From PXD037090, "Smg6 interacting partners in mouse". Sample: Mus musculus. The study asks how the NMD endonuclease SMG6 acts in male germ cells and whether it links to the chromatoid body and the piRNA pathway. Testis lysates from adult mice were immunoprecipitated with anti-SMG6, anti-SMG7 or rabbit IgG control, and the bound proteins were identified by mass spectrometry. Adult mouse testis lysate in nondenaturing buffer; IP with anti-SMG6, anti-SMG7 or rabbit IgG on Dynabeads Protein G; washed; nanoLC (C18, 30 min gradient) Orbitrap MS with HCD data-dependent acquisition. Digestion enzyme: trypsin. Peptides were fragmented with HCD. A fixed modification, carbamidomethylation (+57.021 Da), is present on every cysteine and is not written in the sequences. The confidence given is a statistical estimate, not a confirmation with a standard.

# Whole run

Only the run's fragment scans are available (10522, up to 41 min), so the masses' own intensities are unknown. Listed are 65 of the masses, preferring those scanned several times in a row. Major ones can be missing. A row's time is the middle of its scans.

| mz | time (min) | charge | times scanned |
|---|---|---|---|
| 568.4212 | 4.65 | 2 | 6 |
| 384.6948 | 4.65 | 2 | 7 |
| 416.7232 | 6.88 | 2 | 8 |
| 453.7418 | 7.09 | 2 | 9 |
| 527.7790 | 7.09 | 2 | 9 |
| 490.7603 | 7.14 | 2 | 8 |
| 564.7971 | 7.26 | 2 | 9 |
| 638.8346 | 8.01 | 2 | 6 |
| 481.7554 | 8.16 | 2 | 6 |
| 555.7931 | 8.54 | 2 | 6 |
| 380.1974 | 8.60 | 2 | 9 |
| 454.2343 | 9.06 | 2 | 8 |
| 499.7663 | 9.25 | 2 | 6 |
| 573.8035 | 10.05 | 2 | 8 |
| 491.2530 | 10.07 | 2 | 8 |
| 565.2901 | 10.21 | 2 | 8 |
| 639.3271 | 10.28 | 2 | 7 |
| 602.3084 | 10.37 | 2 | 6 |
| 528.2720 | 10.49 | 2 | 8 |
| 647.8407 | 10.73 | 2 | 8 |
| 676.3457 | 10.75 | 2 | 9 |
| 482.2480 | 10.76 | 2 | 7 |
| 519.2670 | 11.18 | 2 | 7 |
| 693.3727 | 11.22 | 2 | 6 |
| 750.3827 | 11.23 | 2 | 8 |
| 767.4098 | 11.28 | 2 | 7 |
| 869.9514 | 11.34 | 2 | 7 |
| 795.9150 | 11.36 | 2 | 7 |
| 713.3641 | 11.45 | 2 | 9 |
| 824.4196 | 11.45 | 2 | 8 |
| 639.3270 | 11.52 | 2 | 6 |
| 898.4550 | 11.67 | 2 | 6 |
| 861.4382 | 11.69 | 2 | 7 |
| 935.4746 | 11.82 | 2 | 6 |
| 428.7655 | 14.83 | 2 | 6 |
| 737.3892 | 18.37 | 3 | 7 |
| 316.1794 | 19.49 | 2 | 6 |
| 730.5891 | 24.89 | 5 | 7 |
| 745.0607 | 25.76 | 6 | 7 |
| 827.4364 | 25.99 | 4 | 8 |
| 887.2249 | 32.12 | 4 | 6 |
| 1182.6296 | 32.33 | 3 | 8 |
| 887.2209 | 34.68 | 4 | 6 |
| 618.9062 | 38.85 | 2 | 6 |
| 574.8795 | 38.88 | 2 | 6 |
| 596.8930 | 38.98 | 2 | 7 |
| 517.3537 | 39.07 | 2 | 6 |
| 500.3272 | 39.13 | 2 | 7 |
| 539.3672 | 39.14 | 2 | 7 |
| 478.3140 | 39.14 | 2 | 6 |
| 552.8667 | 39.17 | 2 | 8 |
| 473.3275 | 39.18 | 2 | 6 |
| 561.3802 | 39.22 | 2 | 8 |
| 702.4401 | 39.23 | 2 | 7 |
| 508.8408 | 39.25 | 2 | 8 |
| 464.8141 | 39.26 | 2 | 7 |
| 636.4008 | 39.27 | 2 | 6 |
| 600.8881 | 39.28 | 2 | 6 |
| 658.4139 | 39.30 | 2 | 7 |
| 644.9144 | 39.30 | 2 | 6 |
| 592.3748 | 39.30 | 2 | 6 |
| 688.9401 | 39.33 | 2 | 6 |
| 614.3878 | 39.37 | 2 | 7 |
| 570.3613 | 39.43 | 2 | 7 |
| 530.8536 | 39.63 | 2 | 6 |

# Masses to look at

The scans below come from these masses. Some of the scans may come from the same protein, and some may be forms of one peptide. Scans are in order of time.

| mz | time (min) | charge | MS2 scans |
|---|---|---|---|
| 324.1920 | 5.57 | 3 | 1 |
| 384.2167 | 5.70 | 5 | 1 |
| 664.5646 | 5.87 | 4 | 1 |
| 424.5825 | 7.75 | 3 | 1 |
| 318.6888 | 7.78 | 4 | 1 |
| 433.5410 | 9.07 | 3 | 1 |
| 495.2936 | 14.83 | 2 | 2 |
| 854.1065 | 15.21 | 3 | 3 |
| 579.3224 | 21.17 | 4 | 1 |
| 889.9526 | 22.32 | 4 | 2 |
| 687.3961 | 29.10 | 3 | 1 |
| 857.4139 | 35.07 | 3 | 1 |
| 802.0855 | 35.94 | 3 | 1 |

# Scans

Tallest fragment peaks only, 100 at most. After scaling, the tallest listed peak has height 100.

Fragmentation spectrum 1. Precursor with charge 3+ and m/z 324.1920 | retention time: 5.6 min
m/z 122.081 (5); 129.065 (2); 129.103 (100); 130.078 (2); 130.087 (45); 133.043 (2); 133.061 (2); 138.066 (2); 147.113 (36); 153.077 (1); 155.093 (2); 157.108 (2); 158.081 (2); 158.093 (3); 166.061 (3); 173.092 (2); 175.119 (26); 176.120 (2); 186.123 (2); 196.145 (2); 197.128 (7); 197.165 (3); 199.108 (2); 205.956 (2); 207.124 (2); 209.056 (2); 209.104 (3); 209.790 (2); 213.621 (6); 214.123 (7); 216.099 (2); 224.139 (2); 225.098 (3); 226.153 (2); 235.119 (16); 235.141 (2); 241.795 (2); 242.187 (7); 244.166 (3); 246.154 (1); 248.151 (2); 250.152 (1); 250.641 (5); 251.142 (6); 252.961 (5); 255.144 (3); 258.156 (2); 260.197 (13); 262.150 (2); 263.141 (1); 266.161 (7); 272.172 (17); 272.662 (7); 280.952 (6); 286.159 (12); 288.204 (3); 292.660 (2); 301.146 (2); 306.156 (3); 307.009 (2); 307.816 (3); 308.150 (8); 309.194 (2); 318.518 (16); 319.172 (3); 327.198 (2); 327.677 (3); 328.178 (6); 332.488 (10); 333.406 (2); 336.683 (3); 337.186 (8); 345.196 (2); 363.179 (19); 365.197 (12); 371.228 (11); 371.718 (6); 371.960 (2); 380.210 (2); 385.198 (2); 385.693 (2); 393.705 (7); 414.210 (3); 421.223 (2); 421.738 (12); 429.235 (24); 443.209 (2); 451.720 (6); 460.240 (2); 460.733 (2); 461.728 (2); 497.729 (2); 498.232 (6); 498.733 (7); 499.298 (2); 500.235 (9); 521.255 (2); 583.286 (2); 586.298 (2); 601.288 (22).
Peak assignments: y1 +R = 175.12 | y2 +M = 306.16 | y3 +G = 363.18 | y4 +H = 500.24 | y5 +T = 601.29 | y5++ = 301.15 | y6++ +K = 365.20 | y7++ +L = 421.74 | b2 +KL = 242.19 | y1-H2O = 157.11 | y1-NH3 = 158.09 | y5-H2O = 583.29 | parent-NH3+++ = 318.52
Possible identities:
1. KLKTHGMR, near certain, 99%

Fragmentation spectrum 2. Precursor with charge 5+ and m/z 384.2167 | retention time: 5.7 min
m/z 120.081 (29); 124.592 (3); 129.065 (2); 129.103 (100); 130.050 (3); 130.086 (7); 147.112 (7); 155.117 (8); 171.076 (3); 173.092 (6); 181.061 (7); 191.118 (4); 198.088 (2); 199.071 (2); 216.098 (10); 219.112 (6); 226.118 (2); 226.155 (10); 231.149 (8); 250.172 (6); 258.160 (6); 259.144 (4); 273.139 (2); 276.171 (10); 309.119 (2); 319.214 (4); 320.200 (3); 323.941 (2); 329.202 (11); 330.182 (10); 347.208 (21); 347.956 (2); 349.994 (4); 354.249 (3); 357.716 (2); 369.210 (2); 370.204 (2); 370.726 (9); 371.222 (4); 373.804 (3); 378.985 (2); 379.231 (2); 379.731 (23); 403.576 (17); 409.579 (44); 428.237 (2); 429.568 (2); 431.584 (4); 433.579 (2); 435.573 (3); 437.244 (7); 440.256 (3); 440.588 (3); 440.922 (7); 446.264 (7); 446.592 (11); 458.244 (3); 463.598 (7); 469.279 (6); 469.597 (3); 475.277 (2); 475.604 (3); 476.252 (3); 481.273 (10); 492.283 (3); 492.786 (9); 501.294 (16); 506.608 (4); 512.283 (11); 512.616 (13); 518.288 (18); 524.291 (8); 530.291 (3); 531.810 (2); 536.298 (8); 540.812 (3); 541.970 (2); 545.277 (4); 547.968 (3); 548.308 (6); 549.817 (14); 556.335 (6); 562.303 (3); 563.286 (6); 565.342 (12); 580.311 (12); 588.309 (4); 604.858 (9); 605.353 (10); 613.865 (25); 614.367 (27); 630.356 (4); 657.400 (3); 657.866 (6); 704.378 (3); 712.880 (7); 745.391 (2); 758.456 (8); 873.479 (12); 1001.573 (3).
Peak assignments: no assignments
Possible identities: no confident match

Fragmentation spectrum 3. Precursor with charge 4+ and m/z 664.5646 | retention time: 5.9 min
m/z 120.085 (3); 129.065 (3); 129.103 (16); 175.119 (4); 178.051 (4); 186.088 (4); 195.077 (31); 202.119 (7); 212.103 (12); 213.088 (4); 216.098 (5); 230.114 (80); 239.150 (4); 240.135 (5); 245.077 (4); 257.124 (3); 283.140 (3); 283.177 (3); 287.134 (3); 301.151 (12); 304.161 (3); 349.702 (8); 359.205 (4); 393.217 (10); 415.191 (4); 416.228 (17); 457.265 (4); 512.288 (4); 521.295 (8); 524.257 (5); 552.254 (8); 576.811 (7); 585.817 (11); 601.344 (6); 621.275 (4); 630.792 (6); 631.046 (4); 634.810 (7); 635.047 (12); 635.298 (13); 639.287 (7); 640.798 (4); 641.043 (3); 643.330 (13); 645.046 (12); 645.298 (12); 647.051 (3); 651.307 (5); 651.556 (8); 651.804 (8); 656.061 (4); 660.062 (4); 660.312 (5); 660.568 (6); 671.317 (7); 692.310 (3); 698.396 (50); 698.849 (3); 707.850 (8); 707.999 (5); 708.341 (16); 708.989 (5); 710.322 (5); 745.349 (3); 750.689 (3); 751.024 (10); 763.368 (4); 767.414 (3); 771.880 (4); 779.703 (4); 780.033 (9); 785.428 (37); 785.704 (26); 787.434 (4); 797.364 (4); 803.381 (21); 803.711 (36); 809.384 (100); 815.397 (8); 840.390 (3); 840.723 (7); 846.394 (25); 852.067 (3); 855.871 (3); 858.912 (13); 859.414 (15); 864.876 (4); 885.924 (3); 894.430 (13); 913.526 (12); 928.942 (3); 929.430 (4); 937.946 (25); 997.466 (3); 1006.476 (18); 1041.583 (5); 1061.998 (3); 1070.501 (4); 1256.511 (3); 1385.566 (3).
Peak assignments: y1 +R = 175.12 | y3 +PS = 359.21 | y4 +G = 416.23 | y6 +GK = 601.34 | y7 +P = 698.40 | y7++ = 349.70 | y8 +S = 785.43 | y8++ = 393.22 | y9 +K = 913.53 | y9++ = 457.27 | y10 +Q = 1041.58 | y10++ = 521.30 | y11++ +E = 585.82 | y12++ +D = 643.33 | y13++ +E = 707.85 | y14++ +Q = 771.88 | y15++ +S = 815.40 | y16++ +S = 858.91 | y17++ +A = 894.43 | y18++ +S = 937.95 | y19++ +H = 1006.48 | y19+++ = 671.32 | y20++ +Q = 1070.50 | y22+++ +SQ = 785.70 | y23+++ +A = 809.38 | y24+++ +Q = 852.07 | b2 +TQ = 230.11 | b3 +A = 301.15 | b12++ = 621.28 | y8-H2O = 767.41 | y10-H2O++ = 512.29 | y11-H2O++ = 576.81 | y12-NH3++ = 634.81 | y13-H2O++ = 698.85 | y14-NH3++ = 763.37 | y17-NH3++ = 885.92 | y18-H2O++ = 928.94 | y18-NH3++ = 929.43 | y19-H2O++ = 997.47 | y20-NH3++ = 1062.00 | b2-H2O = 212.10 | b2-NH3 = 213.09 | b3-H2O = 283.14 | a2 = 202.12 | parent-H2O++++ = 660.06 | parent-NH3++++ = 660.31 | internal-SQ = 216.10 | internal-ED = 245.08 | internal-QQ = 257.12 | internal-PGK = 283.18 | internal-QAS = 287.13 | internal-QASQ = 415.19 | parent-NH3++++ 13C = 660.57 | y16++ 13C = 859.41
Possible identities:
1. TQASQQHSASSQEDEQKSPGKGPSR, near certain, 99%

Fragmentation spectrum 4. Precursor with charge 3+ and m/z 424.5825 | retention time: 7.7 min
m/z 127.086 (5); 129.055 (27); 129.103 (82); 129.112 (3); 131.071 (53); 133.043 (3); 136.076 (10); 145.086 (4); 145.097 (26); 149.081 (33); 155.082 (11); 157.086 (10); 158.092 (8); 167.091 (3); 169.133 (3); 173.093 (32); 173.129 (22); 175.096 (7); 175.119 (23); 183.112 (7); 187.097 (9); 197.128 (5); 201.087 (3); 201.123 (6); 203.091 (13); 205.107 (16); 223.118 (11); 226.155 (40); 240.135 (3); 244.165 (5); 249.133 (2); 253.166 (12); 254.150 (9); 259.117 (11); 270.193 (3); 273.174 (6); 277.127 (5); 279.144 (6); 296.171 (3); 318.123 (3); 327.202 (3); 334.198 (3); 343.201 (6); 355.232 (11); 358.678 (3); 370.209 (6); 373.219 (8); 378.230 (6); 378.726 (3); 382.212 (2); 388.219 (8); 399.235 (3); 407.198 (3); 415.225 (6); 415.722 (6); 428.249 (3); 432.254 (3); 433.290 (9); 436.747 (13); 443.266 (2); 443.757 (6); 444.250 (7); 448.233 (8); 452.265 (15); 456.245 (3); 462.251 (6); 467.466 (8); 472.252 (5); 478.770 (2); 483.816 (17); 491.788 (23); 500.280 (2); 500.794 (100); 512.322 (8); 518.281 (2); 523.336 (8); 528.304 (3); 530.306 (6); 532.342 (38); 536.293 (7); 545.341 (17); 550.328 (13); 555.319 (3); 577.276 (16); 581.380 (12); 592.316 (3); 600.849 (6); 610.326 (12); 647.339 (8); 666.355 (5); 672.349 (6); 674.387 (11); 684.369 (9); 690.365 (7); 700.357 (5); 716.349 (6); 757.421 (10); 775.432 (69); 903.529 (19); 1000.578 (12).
Peak assignments: y3 +REK = 432.25 | y4 +I = 545.34 | y4++ = 273.17 | y5 +E = 674.39 | y6 +T = 775.43 | y6++ = 388.22 | y7 +K = 903.53 | y7++ = 452.27 | y8 +P = 1000.58 | y8++ = 500.79 | y8+++ = 334.20 | y9++ +V = 550.33 | y10++ +T = 600.85 | b2 +AT = 173.09 | y1-H2O = 129.10 | y3-NH3 = 415.23 | y6-H2O = 757.42 | y7-H2O++ = 443.27 | y7-NH3++ = 443.76 | y8-H2O++ = 491.79 | b2-H2O = 155.08 | b3-H2O = 254.15 | a2 = 145.10 | a3 = 244.17 | internal-PKT = 327.20 | internal-EIR = 399.24 | internal-PKTE = 456.25 | internal-TEIR = 500.28
Possible identities:
1. ATVPKTEIREK, near certain, 99%

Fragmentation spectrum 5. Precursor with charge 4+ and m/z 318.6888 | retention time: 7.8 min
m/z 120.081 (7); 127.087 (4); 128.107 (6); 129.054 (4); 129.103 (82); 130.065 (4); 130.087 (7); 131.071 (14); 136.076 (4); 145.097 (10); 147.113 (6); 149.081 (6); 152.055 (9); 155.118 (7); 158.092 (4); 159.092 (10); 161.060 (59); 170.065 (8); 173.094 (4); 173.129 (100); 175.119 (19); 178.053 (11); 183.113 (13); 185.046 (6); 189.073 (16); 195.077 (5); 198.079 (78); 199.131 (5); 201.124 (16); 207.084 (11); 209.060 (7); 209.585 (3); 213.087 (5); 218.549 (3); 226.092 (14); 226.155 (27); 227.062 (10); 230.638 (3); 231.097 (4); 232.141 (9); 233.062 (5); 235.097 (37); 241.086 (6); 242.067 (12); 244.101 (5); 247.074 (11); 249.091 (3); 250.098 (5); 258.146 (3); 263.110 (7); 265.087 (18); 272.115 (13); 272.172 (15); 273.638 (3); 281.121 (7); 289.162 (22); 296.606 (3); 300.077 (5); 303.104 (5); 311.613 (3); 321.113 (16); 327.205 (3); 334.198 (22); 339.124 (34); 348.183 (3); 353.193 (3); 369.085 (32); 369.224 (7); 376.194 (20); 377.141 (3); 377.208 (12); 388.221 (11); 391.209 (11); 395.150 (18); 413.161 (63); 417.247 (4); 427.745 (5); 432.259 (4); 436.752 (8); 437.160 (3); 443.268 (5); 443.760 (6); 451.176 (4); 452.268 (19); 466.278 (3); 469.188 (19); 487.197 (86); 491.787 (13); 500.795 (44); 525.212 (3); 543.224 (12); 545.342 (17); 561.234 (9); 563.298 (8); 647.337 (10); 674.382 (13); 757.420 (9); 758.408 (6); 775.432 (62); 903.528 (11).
The same neutral mass as scan 4, in a different charge state and at about the same time. Recurring here: that scan's y4, y5, y6, y6++, y7, y7++, y8++ and y8+++.
Peak assignments: y1 +K = 147.11 | y3 +RE = 432.26 | y4 +I = 545.34 | y5 +E = 674.38 | y6 +T = 775.43 | y6++ = 388.22 | y7 +K = 903.53 | y7++ = 452.27 | y8++ +P = 500.80 | y8+++ = 334.20 | b2 +AT = 173.09 | y1-H2O = 129.10 | y1-NH3 = 130.09 | y2-H2O = 258.15 | y6-H2O = 757.42 | y6-NH3 = 758.41 | y8-H2O++ = 491.79 | a2 = 145.10
Possible identities:
1. ATVPKTEIREK, near certain, 99%

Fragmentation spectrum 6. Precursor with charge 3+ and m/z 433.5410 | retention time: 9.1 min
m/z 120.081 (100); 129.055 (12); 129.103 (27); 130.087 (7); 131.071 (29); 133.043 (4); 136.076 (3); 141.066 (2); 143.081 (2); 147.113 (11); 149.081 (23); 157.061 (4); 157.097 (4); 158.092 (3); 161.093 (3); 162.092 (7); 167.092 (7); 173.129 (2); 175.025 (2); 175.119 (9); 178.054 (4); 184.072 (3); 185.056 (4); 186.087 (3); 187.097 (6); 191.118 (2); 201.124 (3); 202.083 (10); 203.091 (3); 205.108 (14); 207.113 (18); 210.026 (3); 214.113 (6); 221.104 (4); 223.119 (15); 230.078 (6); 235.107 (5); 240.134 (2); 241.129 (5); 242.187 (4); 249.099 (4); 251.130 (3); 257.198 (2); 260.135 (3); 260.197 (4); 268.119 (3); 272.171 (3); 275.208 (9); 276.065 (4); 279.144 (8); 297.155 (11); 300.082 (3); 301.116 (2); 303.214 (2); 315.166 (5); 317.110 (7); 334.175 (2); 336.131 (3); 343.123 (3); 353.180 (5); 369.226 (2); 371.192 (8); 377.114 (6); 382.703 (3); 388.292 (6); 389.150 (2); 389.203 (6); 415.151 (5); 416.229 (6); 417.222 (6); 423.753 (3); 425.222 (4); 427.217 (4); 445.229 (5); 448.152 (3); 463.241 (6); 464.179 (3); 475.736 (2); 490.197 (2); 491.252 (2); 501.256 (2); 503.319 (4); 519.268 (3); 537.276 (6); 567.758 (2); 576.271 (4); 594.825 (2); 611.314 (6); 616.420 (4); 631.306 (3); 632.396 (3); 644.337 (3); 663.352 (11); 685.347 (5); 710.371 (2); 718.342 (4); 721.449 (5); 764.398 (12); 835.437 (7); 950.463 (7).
Peak assignments: y1 +K = 147.11 | y2 +K = 275.21 | y3 +I = 388.29 | y4 +D = 503.32 | y5 +C = 663.35 | y6 +T = 764.40 | y6++ = 382.70 | y7 +A = 835.44 | y8 +D = 950.46 | y8++ = 475.74 | y10++ +SN = 576.27 | b2 +FS = 235.11 | b4 +ND = 464.18 | y1-H2O = 129.10 | y1-NH3 = 130.09 | y2-H2O = 257.20 | a2 = 207.11 | internal-NDA = 301.12 | internal-SND = 317.11 | internal-TCD = 377.11 | internal-CDI = 389.15 | internal-DATC = 448.15 | internal-TCDI = 490.20 | imm(F) = 120.08 | imm(C(cam)) = 133.04
Possible identities:
1. FSNDATCDIKK, near certain, 99%

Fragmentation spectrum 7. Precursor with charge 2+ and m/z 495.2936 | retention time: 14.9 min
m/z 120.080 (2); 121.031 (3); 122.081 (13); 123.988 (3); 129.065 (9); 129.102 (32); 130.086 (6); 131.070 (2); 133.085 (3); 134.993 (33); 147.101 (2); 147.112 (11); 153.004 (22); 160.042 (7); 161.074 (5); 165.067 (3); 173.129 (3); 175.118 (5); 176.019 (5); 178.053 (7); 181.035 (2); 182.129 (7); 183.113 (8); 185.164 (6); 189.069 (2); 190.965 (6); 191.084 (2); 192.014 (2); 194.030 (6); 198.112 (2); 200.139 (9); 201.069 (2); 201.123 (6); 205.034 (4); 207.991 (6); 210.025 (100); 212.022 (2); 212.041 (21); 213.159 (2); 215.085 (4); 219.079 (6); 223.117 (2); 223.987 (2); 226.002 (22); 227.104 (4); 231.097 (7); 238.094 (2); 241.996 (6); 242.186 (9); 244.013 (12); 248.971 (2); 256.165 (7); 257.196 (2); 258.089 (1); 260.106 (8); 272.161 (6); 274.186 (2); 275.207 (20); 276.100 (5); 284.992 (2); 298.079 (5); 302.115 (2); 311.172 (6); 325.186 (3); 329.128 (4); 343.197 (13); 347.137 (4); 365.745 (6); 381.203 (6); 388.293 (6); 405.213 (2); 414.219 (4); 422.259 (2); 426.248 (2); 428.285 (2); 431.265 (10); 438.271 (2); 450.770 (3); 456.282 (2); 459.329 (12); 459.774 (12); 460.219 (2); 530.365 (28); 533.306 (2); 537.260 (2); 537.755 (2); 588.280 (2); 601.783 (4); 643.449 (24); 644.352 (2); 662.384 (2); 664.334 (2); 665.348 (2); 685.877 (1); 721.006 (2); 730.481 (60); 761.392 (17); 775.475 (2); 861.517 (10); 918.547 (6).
Peak assignments: y1 +K = 147.11 | y2 +K = 275.21 | y3 +L = 388.29 | y4 +A = 459.33 | y5 +A = 530.37 | y6 +L = 643.45 | y7 +S = 730.48 | y7++ = 365.75 | y8 +M = 861.52 | y8++ = 431.27 | y9 +G = 918.55 | y9++ = 459.77 | b2 +AG = 129.07 | b3 +M = 260.11 | b4 +S = 347.14 | b5 +L = 460.22 | y1-H2O = 129.10 | y1-NH3 = 130.09 | y2-H2O = 257.20 | y8-H2O++ = 422.26 | y9-H2O++ = 450.77 | b4-H2O = 329.13 | internal-LAA = 256.17 | internal-GMS-H2O = 258.09 | internal-SLA = 272.16 | internal-GMS = 276.10 | internal-SLAA = 343.20
Possible identities:
1. AGMSLAALKK, near certain, 99%

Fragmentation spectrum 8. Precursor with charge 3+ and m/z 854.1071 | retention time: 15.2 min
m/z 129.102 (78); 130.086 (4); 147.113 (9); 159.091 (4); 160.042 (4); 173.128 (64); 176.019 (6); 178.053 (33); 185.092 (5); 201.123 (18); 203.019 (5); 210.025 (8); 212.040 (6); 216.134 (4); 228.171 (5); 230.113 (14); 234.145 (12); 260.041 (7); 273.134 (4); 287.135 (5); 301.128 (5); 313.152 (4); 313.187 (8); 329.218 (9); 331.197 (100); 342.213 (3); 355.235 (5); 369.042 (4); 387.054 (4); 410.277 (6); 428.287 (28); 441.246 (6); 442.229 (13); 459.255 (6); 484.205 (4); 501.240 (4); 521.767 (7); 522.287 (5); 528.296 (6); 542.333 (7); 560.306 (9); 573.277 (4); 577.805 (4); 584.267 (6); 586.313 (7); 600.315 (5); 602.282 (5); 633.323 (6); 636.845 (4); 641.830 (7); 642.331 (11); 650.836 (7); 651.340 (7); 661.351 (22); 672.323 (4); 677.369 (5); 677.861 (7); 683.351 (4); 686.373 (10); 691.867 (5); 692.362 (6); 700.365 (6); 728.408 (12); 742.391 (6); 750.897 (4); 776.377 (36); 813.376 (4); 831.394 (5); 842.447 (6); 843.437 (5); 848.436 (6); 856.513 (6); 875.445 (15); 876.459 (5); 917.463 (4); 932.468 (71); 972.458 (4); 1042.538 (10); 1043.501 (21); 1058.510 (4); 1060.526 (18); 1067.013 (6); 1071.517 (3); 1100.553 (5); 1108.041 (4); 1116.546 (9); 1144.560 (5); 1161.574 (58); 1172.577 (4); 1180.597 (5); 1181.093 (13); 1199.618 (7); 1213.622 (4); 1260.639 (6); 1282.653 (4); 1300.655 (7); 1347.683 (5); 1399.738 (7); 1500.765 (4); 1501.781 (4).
Peak assignments: y1 +K = 147.11 | y2 +S = 234.15 | y3 +P = 331.20 | y4 +Q = 459.26 | y5 +T = 560.31 | y6 +T = 661.35 | y7 +D = 776.38 | y8 +V = 875.45 | y9 +G = 932.47 | y10 +Q = 1060.53 | y11 +T = 1161.57 | y12 +V = 1260.64 | y13 +S = 1347.68 | y20++ = 1067.01 | y21++ +V = 1116.55 | y22++ +K = 1180.60 | b2 +TV = 201.12 | b3 +K = 329.22 | b4 +V = 428.29 | b5 +N = 542.33 | b6 +W = 728.41 | b11 = 1213.62 | b12 +S = 1300.66 | b12++ = 650.84 | b13 +V = 1399.74 | b13++ = 700.37 | b14++ +T = 750.90 | b16++ +QG = 843.44 | y1-H2O = 129.10 | y1-NH3 = 130.09 | y2-H2O = 216.13 | y3-H2O = 313.19 | y4-H2O = 441.25 | y4-NH3 = 442.23 | y10-NH3 = 1043.50 | y20-NH3++ = 1058.51 | y21-NH3++ = 1108.04 | b4-H2O = 410.28 | b12-H2O = 1282.65 | b12-H2O++ = 641.83 | a2 = 173.13 | parent-NH3+++ = 848.44 | internal-PS = 185.09 | internal-VK = 228.17 | internal-TQ = 230.11 | internal-NW-CO = 273.13 | internal-TQG = 287.14 | internal-NW = 301.13 | internal-QPS = 313.15 | internal-KVN = 342.21 | internal-KVNW = 528.30 | imm(W) = 159.09 | b12++ 13C = 651.34 | y22++ 13C = 1181.09
Possible identities:
1. TVKVNWKADGNSVTQGVDTTQPSK, near certain, 99%

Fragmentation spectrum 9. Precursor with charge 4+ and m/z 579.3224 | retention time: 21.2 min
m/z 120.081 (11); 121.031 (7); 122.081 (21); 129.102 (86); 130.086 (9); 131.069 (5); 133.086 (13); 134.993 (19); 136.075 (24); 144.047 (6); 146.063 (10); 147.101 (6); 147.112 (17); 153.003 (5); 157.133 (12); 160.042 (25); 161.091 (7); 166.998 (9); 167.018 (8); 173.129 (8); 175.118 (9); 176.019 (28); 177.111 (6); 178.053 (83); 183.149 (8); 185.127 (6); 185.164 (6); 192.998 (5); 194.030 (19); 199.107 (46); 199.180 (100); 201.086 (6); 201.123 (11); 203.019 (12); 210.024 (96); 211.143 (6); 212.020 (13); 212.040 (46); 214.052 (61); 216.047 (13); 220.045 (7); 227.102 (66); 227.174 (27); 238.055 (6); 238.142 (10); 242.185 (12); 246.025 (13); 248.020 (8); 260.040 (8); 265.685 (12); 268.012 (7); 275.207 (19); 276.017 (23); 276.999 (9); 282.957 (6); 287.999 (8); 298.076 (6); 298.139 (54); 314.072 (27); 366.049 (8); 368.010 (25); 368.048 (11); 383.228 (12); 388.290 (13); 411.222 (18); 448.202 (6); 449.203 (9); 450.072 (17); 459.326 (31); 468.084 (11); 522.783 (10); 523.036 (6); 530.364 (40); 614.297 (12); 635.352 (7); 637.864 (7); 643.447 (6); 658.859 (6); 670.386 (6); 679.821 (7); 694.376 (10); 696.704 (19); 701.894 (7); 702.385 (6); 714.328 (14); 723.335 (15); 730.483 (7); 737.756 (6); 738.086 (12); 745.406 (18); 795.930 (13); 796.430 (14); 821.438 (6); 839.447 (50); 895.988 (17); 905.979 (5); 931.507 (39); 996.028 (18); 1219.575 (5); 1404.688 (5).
Relative to scan 7, the neutral mass is about 1324.69 Da heavier. Shared peaks include that scan's y1, y2, y3, y4, y5, y6 and y7.
Peak assignments: y1 +K = 147.11 | y2 +K = 275.21 | y3 +L = 388.29 | y4 +A = 459.33 | y5 +A = 530.36 | y5++ = 265.69 | y6 +L = 643.45 | y7 +S = 730.48 | y12++ = 637.86 | y13++ +Q = 701.89 | y14++ +S = 745.41 | y15++ +T = 795.93 | y16++ +S = 839.45 | y17++ +L = 895.99 | y18++ +A = 931.51 | y19++ +E = 996.03 | y20+++ +P = 696.70 | y20++++ = 522.78 | b2 +LI = 227.17 | y1-H2O = 129.10 | y1-NH3 = 130.09 | a2 = 199.18 | internal-PEA = 298.14 | internal-IPEA = 411.22 | y20++++ 13C = 523.04 | y15++ 13C = 796.43
Possible identities:
1. LIPEALSTSQERAGMSLAALKK, near certain, 99%

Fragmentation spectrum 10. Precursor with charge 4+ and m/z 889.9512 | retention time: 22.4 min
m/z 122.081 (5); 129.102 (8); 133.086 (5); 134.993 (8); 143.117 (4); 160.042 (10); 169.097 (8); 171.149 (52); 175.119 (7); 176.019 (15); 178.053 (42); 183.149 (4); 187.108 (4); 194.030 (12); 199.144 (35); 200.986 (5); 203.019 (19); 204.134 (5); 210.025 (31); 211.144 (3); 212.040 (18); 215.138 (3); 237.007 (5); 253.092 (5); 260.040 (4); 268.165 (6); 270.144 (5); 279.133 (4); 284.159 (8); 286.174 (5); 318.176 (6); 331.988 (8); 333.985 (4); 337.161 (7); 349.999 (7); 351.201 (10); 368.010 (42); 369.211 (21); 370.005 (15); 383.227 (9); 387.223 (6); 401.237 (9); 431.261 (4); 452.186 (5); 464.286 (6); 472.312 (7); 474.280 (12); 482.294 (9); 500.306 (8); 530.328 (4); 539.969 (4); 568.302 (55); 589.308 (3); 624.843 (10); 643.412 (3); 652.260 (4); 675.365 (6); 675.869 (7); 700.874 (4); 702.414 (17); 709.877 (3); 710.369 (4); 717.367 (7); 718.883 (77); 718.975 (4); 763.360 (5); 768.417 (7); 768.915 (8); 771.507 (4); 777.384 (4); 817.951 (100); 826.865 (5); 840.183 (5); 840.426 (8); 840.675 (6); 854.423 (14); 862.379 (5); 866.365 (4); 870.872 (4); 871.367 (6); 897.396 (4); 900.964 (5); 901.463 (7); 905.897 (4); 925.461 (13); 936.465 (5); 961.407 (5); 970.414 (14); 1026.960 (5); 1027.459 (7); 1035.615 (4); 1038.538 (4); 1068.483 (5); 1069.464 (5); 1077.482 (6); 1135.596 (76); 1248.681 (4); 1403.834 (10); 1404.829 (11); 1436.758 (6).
Peak assignments: no assignments
Possible identities: no reliable match

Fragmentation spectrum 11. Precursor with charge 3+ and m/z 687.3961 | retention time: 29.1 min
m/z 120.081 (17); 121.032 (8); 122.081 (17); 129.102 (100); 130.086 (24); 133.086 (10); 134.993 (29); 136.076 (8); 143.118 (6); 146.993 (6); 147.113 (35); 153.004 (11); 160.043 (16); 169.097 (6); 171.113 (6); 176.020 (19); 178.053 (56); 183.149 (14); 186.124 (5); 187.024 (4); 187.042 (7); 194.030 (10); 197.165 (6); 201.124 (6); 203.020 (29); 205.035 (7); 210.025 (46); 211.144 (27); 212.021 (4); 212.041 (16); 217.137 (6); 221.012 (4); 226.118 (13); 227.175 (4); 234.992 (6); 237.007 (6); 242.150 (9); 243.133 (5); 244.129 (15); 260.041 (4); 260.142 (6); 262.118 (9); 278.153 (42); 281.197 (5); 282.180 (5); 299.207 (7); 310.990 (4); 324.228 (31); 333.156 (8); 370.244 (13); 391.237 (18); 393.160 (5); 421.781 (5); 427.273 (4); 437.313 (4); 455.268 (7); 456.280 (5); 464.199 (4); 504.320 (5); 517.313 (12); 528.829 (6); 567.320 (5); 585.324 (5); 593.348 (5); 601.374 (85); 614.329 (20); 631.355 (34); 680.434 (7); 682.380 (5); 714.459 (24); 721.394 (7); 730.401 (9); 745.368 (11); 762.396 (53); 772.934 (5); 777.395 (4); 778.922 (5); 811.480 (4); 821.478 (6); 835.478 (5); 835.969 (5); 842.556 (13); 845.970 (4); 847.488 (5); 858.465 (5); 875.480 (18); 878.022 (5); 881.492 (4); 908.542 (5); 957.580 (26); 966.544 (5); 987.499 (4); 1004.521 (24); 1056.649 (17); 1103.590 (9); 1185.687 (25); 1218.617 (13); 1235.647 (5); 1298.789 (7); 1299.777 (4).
Peak assignments: y1 +K = 147.11 | y2 +M = 278.15 | y3 +L = 391.24 | y4 +L = 504.32 | y5 +P = 601.37 | y6 +L = 714.46 | y7 +K = 842.56 | y7++ = 421.78 | y8 +D = 957.58 | y9 +V = 1056.65 | y9++ = 528.83 | y10 +E = 1185.69 | y10++ = 593.35 | y14++ = 845.97 | y15++ +A = 881.49 | y17++ +GL = 966.54 | b2 +KG = 186.12 | b3 +L = 299.21 | b4 +A = 370.24 | b5 +F = 517.31 | b6 +N = 631.36 | b7 +M = 762.40 | b8 +I = 875.48 | b9 +E = 1004.52 | b10 +V = 1103.59 | b11 +D = 1218.62 | b13++ +KL = 730.40 | b14++ +P = 778.92 | b15++ +L = 835.48 | y1-H2O = 129.10 | y1-NH3 = 130.09 | y2-H2O = 260.14 | b2-NH3 = 169.10 | b3-H2O = 281.20 | b3-NH3 = 282.18 | b6-NH3 = 614.33 | b7-NH3 = 745.37 | b9-NH3 = 987.50 | b13-H2O++ = 721.39 | a8 = 847.49 | internal-GL-CO = 143.12 | internal-GL = 171.11 | internal-LP-CO = 183.15 | internal-LP = 211.14 | internal-LL = 227.18 | internal-GLA = 242.15 | internal-IE = 243.13 | internal-DK = 244.13 | internal-FN = 262.12 | internal-LPL = 324.23 | internal-AFN = 333.16 | internal-FNM = 393.16 | internal-LPLL = 437.31 | internal-PLLM = 455.27 | internal-VDKL = 456.28 | internal-AFNM = 464.20 | imm(F) = 120.08
Possible identities:
1. KGLAFNMIEVDKLPLLMK, near certain, 99%

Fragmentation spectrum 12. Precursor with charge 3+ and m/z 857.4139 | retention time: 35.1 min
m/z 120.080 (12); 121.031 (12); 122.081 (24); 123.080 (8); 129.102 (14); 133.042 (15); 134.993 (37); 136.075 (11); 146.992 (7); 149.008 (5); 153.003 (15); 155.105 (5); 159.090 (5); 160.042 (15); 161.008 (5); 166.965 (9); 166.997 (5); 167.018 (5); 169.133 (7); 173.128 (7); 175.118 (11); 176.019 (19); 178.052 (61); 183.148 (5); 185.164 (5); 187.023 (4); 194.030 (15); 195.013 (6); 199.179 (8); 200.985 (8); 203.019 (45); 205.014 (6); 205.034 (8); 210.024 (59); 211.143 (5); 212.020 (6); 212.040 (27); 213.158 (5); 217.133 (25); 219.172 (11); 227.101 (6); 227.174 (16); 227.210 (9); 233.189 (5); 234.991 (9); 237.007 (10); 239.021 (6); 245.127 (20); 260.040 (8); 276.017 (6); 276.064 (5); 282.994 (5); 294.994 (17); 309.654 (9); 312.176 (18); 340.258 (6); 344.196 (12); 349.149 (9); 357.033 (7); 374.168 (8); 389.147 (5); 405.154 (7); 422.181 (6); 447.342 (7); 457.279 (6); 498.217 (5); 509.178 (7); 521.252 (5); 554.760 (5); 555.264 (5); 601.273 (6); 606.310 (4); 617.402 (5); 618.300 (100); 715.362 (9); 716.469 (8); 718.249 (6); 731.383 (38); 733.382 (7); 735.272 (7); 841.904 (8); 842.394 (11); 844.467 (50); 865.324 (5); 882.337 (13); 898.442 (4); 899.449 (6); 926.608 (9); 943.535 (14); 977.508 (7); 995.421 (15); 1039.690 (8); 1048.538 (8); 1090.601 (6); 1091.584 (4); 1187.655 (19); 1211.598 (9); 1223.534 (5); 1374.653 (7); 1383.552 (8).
Peak assignments: y1 +R = 175.12 | y3 +CS = 422.18 | y4 +V = 521.25 | y5 +P = 618.30 | y5++ = 309.65 | y6 +L = 731.38 | y7 +L = 844.47 | y8 +V = 943.54 | y9 +F = 1090.60 | y10 +P = 1187.66 | b3 +QGY = 349.15 | b4 +C = 509.18 | b6 +PE = 735.27 | b7 +F = 882.34 | b8 +L = 995.42 | b10 +LD = 1223.53 | b11 +C = 1383.55 | y3-NH3 = 405.15 | y5-NH3 = 601.27 | b6-NH3 = 718.25 | internal-PFV = 344.20 | internal-PEF = 374.17 | internal-LDC = 389.15 | internal-PFVL = 457.28 | internal-PEFLLD = 715.36 | imm(F) = 120.08 | imm(C(cam)) = 133.04 | imm(Y) = 136.08
Possible identities:
1. QGYCPEFLLDCPFVLLPVCSR, near certain, 99%

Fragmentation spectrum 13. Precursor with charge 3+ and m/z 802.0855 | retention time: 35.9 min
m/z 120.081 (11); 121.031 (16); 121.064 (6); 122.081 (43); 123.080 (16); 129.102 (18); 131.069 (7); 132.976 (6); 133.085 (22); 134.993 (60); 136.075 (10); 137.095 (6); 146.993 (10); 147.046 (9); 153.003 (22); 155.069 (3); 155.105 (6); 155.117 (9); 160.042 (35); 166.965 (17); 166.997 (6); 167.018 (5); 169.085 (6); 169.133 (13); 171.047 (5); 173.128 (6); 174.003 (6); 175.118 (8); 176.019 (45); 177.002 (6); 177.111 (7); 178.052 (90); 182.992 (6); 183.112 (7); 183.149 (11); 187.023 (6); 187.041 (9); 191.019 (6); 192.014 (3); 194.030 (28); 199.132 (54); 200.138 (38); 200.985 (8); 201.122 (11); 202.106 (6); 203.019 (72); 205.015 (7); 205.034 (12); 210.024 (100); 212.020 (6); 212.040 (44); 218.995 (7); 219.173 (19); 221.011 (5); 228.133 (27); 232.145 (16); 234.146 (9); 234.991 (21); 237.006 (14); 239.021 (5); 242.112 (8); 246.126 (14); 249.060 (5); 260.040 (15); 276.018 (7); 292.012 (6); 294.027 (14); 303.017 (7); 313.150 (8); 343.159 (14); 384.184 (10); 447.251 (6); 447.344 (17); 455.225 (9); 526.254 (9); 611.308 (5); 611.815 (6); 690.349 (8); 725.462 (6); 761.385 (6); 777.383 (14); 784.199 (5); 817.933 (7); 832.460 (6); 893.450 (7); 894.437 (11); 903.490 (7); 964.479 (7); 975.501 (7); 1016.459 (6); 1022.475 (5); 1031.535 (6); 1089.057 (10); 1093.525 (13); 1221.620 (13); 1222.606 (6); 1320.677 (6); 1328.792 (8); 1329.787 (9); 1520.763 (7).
Peak assignments: y1 +R = 175.12 | y7 = 894.44 | y8 +Q = 1022.48 | y9 +A = 1093.53 | y10 +K = 1221.62 | y10++ = 611.31 | y11 +V = 1320.68 | y13 +AE = 1520.76 | y18++ = 1031.54 | y19++ +D = 1089.06 | b2 +NL = 228.13 | b3 +D = 343.16 | b16-NH3++ = 893.45 | a2 = 200.14 | imm(Y) = 136.08
Possible identities:
1. NLDLDSIIAEVKAQYEEIANR, very likely, 90%

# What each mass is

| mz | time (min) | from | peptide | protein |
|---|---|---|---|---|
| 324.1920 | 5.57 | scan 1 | KLKTHGMR | Tnp1 |
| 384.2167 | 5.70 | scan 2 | unknown | - |
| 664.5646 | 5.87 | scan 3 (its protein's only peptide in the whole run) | TQASQQHSASSQEDEQKSPGKGPSR | Sh3d21 (rests on one peptide) |
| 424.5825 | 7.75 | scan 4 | ATVPKTEIREK | Rps24 |
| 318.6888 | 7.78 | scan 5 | ATVPKTEIREK | Rps24 |
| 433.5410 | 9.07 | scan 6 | FSNDATCDIKK | Pdha2 |
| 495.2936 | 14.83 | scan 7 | AGMSLAALKK | H1-6 |
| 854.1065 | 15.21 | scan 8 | TVKVNWKADGNSVTQGVDTTQPSK | - |
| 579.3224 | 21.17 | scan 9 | LIPEALSTSQERAGMSLAALKK | H1-6 |
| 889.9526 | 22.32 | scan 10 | unknown | - |
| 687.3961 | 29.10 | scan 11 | KGLAFNMIEVDKLPLLMK | Ddx25 |
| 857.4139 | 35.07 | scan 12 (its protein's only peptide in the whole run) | QGYCPEFLLDCPFVLLPVCSR | Wfdc15a (rests on one peptide) |
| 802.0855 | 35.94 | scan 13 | NLDLDSIIAEVKAQYEEIANR | KRT5 of Homo sapiens (or a close relative), a contaminant |

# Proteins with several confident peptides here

- Scans 7 and 9: 2 peptides of Histone H1t (H1-6, Q07133). These scans cover residues 45-66 of its 208 residues.